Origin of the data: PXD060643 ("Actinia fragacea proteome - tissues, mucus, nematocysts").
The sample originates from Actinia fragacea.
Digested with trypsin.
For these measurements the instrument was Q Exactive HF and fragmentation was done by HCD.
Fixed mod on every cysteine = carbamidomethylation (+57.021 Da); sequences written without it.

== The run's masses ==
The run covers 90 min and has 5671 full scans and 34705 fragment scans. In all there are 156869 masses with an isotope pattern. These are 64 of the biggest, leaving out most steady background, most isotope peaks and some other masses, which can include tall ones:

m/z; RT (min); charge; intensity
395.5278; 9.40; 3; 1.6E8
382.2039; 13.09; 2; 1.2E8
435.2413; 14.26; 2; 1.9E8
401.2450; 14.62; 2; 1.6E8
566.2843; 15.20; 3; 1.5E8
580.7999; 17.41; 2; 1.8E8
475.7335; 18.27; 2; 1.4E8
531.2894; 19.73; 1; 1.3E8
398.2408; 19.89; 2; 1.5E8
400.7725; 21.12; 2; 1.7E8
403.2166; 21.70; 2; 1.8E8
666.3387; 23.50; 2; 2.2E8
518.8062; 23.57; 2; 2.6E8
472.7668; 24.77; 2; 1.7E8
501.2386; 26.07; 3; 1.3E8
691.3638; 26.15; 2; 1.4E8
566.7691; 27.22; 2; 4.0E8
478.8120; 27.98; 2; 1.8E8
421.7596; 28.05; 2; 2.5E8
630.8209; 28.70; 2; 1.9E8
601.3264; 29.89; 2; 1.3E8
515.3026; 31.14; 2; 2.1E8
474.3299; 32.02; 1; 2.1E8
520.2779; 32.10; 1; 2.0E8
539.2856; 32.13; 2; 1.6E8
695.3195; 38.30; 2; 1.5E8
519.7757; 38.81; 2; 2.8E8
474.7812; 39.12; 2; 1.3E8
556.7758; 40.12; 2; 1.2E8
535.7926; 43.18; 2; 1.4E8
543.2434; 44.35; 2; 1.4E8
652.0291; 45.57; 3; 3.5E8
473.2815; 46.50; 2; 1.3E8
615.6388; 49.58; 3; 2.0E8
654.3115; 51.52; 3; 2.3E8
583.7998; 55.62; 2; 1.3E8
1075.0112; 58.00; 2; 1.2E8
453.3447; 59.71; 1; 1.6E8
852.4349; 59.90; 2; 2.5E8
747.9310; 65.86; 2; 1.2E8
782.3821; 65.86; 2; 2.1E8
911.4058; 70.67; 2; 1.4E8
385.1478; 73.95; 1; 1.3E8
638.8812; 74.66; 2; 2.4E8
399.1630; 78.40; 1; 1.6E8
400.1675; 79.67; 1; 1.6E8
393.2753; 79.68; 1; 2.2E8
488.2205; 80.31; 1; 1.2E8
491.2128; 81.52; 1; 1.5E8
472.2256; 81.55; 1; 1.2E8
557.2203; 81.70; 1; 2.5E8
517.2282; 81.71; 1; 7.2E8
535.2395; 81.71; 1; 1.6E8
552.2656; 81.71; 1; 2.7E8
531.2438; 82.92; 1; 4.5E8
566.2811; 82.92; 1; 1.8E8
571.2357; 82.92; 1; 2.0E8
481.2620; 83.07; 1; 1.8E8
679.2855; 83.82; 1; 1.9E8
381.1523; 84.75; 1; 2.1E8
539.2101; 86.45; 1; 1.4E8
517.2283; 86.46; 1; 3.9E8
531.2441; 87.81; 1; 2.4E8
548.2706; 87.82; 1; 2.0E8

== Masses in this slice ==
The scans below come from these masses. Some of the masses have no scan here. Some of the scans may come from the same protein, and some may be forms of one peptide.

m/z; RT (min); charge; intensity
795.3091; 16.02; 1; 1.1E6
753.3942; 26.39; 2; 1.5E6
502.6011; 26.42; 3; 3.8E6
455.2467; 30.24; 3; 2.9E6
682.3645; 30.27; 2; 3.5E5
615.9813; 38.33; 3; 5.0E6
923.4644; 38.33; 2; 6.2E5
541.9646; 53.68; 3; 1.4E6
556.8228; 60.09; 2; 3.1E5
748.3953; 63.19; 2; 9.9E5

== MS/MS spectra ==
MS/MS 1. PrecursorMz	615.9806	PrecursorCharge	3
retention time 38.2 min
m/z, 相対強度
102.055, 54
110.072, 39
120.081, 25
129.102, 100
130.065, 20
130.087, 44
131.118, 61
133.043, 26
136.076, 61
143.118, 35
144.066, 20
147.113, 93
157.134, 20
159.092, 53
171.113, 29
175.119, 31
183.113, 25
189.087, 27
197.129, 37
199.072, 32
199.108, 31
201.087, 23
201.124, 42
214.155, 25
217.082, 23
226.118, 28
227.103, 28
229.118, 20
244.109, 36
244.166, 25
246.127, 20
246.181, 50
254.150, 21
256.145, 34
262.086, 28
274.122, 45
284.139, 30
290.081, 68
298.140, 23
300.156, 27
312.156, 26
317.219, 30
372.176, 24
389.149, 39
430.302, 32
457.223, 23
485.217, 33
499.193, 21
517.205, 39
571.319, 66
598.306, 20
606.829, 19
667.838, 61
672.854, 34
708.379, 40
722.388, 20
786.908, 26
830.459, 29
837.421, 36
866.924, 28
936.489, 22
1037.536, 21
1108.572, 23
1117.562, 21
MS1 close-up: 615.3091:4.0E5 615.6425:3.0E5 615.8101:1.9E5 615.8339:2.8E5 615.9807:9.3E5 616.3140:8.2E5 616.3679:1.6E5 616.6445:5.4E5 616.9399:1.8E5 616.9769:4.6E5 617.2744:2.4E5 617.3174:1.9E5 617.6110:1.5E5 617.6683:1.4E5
Marked peaks: 102.06: immonium E | 129.10: y1-H2O | 130.09: y1-NH3 | 133.04: immonium C(cam) | 147.11: y1 | 246.13: a2 | 246.18: y2 | 274.12: b2 | 300.16: int(EVA) | 317.22: y3 | 389.15: int(CEV) | 430.30: y4 | 672.85: y13++ | 722.39: y14++ | 786.91: y15++ | 830.46: y8 | 866.92: y16++
Plausible peptides:
- ICEVAEADKADVDIAVK - near certain, 99%

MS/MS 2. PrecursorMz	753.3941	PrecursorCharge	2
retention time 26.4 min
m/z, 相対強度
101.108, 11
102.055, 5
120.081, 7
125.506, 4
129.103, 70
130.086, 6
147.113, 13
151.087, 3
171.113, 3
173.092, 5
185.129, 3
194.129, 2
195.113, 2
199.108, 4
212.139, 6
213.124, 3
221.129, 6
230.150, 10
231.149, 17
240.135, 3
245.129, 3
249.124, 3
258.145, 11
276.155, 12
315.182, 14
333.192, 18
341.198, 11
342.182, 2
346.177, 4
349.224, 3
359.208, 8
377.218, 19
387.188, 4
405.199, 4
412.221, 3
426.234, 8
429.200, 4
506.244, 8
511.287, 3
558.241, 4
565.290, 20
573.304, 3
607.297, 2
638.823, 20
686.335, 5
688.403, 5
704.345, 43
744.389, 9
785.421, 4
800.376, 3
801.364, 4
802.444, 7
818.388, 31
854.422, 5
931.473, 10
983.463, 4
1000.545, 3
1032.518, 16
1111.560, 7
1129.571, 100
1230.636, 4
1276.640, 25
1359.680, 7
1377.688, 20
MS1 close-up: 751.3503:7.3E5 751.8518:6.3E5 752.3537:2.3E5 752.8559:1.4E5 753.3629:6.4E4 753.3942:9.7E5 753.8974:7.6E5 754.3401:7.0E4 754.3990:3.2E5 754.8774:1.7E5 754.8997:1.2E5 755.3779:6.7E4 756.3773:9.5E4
Marked peaks: 101.11: a1 | 102.06: immonium E | 120.08: immonium F | 129.10: y1-H2O | 130.09: y1-NH3 | 147.11: y1 | 171.11: int(PT-CO) | 199.11: int(PT) | 212.14: b2-H2O | 213.12: b2-NH3 | 221.13: int(TF-CO) | 230.15: b2 | 245.13: int(FP) | 249.12: int(TF) | 258.15: y2-H2O | 276.16: y2 | 346.18: int(TFP) | 349.22: a3 | 359.21: b3-H2O | 377.22: b3 | 387.19: y3-H2O | 405.20: y3 | 426.23: int(PTIN) | 429.20: int(PTTE) | 506.24: y4 | 558.24: int(PTTEE) | 565.29: y10++ | 607.30: y5 | 638.82: y11++ | 686.34: y6-H2O | 688.40: b6 | 704.35: y6 | 744.39: p-H2O++ | 785.42: b7-NH3 | 800.38: y7-H2O | 801.36: y7-NH3 | 802.44: b7 | 818.39: y7 | 931.47: y8 | 1000.55: b9 | 1032.52: y9 | 1111.56: y10-H2O | 1129.57: y10 | 1230.64: b11 | 1276.64: y11 | 1359.68: b12 | 1377.69: y12
Plausible peptides:
- KTFPTINPTTEEK - near certain, 99%

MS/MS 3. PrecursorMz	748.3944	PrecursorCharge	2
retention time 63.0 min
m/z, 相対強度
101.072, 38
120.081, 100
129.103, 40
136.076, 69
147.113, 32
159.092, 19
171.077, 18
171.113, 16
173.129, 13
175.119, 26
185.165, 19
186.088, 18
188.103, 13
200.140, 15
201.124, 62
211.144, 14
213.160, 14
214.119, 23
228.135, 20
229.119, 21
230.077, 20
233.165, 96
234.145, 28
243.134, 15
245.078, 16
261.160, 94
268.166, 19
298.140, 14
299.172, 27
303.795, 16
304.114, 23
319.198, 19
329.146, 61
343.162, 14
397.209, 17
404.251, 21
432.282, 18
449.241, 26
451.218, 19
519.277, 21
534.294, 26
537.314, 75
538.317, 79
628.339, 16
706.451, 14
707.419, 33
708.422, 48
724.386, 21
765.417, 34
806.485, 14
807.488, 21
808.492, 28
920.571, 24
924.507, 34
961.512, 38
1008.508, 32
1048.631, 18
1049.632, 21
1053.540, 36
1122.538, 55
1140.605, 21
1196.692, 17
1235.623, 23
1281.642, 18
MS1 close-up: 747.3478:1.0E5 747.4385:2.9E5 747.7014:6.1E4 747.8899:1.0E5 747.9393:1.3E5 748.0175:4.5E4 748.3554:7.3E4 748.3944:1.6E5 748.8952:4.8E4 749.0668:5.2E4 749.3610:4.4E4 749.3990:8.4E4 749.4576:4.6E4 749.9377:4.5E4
Marked peaks: 120.08: immonium F | 129.10: y1-H2O | 147.11: y1 | 233.17: a2 | 234.15: y2 | 261.16: b2 | 404.25: y4 | 519.28: y5 | 765.42: y7 | 1008.51: y9 | 1122.54: y10 | 1235.62: y11
Plausible peptides:
- LFINNEFVDAVSK - near certain, 99%
Likely also present: VNDLESLYEITAK, 2+, precursor 747.89. Ions: 214.12: b2 | 319.20: y3 | 329.15: b3 | 432.28: y4 | 724.39: y6 | 924.51: y8 | 1053.54: y9

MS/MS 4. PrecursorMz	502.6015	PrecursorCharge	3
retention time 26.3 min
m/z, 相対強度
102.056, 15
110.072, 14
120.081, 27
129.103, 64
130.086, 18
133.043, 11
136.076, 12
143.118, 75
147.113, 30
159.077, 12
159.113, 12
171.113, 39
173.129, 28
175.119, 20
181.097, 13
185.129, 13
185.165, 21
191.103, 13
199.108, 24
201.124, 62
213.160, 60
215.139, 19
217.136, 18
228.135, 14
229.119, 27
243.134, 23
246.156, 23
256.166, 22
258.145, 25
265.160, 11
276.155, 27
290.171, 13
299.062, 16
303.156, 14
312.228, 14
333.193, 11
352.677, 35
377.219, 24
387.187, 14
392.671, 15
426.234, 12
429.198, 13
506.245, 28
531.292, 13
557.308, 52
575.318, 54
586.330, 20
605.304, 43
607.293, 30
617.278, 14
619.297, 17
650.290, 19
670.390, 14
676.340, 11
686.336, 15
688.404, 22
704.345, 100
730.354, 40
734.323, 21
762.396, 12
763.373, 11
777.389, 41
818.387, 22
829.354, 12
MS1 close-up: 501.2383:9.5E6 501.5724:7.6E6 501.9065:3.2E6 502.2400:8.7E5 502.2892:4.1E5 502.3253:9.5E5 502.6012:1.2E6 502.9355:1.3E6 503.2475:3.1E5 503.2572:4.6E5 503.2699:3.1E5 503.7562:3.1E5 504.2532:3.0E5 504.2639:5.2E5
Same neutral mass as scan 2, in a different charge state and at about the same time. Recurring here: that scan's b3, b6, y1, y2, y4, y5, y6 and y7.
Marked peaks: 102.06: immonium E | 120.08: immonium F | 129.10: y1-H2O | 130.09: y1-NH3 | 147.11: y1 | 258.15: y2-H2O | 276.16: y2 | 352.68: y6++ | 377.22: b3 | 387.19: y3-H2O | 426.23: int(PTIN) | 429.20: int(PTTE) | 506.25: y4 | 557.31: b5-H2O | 575.32: b5 | 607.29: y5 | 670.39: b6-H2O | 686.34: y6-H2O | 688.40: b6 | 704.35: y6 | 818.39: y7
Plausible peptides:
- KTFPTINPTTEEK - near certain, 99%

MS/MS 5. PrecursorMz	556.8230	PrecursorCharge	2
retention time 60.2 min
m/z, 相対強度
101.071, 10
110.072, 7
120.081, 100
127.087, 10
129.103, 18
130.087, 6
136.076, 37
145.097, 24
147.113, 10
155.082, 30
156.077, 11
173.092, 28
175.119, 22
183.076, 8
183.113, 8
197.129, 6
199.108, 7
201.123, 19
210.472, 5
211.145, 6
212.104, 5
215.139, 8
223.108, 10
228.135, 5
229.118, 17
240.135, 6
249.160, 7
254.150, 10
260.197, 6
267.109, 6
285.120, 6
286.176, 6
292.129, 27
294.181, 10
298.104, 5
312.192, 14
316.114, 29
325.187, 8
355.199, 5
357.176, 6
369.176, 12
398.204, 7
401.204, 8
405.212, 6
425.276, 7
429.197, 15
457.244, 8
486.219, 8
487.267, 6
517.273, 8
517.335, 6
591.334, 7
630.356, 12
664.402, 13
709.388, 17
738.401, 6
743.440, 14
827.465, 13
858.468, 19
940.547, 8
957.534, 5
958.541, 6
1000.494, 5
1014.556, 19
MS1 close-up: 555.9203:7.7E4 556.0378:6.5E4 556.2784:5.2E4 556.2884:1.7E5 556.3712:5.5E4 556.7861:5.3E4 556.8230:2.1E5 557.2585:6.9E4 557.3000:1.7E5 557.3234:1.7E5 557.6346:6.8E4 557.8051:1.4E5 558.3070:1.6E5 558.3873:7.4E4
Marked peaks: 120.08: immonium F | 129.10: y1-H2O | 130.09: y1-NH3 | 136.08: immonium Y | 145.10: a2 | 147.11: y1 | 155.08: b2-H2O | 173.09: b2 | 260.20: y2 | 286.18: b3 | 292.13: int(FGS) | 405.21: int(FGSL) | 517.34: y5 | 664.40: y6 | 827.47: y7 | 940.55: y8
Plausible peptides:
- TALYFGSLIK - near certain, 99%

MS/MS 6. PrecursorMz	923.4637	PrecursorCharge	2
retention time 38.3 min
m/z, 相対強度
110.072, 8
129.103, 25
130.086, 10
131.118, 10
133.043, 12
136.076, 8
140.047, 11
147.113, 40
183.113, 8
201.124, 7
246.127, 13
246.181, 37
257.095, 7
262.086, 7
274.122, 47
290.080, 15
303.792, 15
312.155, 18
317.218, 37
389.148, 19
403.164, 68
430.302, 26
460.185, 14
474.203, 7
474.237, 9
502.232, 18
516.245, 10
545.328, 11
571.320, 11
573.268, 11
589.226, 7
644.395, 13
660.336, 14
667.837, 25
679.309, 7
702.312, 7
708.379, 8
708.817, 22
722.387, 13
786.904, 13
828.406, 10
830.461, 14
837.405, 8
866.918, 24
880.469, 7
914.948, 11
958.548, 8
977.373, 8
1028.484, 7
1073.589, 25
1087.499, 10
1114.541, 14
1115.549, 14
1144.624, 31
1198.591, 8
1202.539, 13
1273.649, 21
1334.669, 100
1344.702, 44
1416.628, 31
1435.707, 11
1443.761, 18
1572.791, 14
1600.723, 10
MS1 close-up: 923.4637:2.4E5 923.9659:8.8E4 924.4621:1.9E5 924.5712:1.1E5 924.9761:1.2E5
The same neutral mass as scan 1, in a different charge state and at about the same time. Shared peaks include scan 1's y1, y2, y3, y4, y8, y14++, y15++ and y16++.
Marked peaks: 129.10: y1-H2O | 130.09: y1-NH3 | 133.04: immonium C(cam) | 147.11: y1 | 246.13: a2 | 246.18: y2 | 262.09: int(CE-CO) | 274.12: b2 | 290.08: int(CE) | 317.22: y3 | 389.15: int(CEV) | 403.16: b3 | 430.30: y4 | 460.19: int(CEVA) | 474.24: a4 | 502.23: b4 | 545.33: y5 | 573.27: b5 | 644.40: y6 | 702.31: b6 | 708.82: b13++ | 722.39: y14++ | 786.90: y15++ | 830.46: y8 | 866.92: y16++ | 914.95: p-NH3++ | 958.55: y9 | 1073.59: y10 | 1087.50: b10 | 1144.62: y11 | 1202.54: b11 | 1273.65: y12 | 1344.70: y13 | 1416.63: b13 | 1443.76: y14 | 1572.79: y15 | 1600.72: b15
Plausible peptides:
- ICEVAEADKADVDIAVK - very likely, 90%

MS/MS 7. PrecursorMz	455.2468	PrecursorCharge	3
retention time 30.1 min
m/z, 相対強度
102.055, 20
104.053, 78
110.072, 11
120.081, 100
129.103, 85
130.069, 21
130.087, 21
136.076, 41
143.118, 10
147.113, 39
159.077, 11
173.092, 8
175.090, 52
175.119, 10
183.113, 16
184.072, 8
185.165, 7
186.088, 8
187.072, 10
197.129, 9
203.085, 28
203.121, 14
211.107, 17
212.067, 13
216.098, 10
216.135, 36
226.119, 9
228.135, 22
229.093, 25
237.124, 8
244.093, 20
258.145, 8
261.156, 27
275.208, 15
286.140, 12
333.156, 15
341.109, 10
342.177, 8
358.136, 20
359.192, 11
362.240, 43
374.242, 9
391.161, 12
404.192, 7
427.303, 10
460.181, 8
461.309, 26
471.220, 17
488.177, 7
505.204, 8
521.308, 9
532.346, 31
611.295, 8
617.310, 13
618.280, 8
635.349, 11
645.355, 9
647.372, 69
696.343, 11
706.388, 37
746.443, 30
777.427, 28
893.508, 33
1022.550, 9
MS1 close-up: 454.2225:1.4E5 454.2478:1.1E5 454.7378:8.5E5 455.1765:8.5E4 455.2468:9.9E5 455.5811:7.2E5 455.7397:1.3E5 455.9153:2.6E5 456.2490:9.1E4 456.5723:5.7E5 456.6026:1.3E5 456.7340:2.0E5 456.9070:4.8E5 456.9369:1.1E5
Marked peaks: 102.06: immonium E | 120.08: immonium F | 129.10: y1-H2O | 130.09: y1-NH3 | 147.11: y1 | 211.11: b2-NH3 | 228.14: b2 | 258.15: int(AVS) | 275.21: y2 | 286.14: int(VDA) | 342.18: b3 | 358.14: int(NNE) | 362.24: y3 | 391.16: int(NEF) | 461.31: y4 | 471.22: b4 | 505.20: int(NNEF) | 532.35: y5 | 617.31: y11-NH3++ | 647.37: y6 | 746.44: y7 | 893.51: y8 | 1022.55: y9
Plausible peptides:
- INNEFVDAVSKK - near certain, 99%

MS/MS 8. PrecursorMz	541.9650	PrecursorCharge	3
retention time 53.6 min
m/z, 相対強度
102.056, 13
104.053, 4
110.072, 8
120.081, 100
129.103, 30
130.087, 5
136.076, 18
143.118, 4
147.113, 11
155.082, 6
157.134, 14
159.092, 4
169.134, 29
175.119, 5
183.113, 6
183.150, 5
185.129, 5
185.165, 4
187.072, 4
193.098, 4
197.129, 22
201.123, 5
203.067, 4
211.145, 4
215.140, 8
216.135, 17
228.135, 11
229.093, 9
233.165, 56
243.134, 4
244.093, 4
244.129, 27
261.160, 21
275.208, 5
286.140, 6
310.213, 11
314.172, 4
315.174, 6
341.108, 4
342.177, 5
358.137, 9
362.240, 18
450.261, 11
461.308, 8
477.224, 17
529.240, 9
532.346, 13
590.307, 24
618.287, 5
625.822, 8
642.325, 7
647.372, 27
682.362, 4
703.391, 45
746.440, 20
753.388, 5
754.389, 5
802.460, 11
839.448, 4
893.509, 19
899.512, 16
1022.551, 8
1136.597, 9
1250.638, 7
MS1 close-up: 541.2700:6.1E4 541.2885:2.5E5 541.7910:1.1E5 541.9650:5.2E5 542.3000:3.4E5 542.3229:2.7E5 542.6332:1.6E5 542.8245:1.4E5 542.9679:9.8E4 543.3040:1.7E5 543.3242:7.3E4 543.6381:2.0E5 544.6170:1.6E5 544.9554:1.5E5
Relative to scan 3, this peptide measures about 128.10 Da heavier. Shared peaks include that scan's b2 and y1. Shifted by that mass: scan 3's y2 to 362.24 (y3 here), y4 to 532.35 (y5 here), y5 to 647.37 (y6 here), y7 to 893.51 (y8 here), y9 to 1136.60 (y10 here).
Marked peaks: 102.06: immonium E | 120.08: immonium F | 129.10: y1-H2O | 130.09: y1-NH3 | 147.11: y1 | 187.07: int(DA) | 216.14: int(SK) | 228.14: int(IN) | 229.09: int(NN) | 233.17: a2 | 244.09: int(NE) | 261.16: b2 | 275.21: y2 | 286.14: int(VDA) | 342.18: int(INN) | 358.14: int(NNE) | 362.24: y3 | 461.31: y4 | 532.35: y5 | 625.82: y11++ | 647.37: y6 | 682.36: y12++ | 746.44: y7 | 893.51: y8 | 1022.55: y9 | 1136.60: y10 | 1250.64: y11
Plausible peptides:
- LFINNEFVDAVSKK - near certain, 99%

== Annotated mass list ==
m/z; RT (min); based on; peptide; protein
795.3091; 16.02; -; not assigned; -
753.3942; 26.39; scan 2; KTFPTINPTTEEK; Retinal dehydrogenase 1-like (A0A6P8HH62)
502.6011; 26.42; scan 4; KTFPTINPTTEEK; Retinal dehydrogenase 1-like (A0A6P8HH62)
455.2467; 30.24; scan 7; INNEFVDAVSKK; Retinal dehydrogenase 1-like (A0A6P8HH62)
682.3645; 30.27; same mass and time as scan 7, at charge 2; INNEFVDAVSKK; Retinal dehydrogenase 1-like (A0A6P8HH62)
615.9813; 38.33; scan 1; ICEVAEADKADVDIAVK; Retinal dehydrogenase 1-like (A0A6P8HH62)
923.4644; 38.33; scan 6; ICEVAEADKADVDIAVK; Retinal dehydrogenase 1-like (A0A6P8HH62)
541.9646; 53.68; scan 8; LFINNEFVDAVSKK; Retinal dehydrogenase 1-like (A0A6P8HH62)
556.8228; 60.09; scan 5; TALYFGSLIK; Retinal dehydrogenase 1-like (A0A6P8HH62)
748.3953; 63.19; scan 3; LFINNEFVDAVSK; Retinal dehydrogenase 1-like (A0A6P8HH62)

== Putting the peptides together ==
- Scans 1, 2, 3, 4, 5, 6, 7 and 8: 6 peptides of Retinal dehydrogenase 1-like (LOC116289168, A0A6P8HH62, Actinia tenebrosa). These scans cover residues 11-53 and 188-197 of its 488 residues.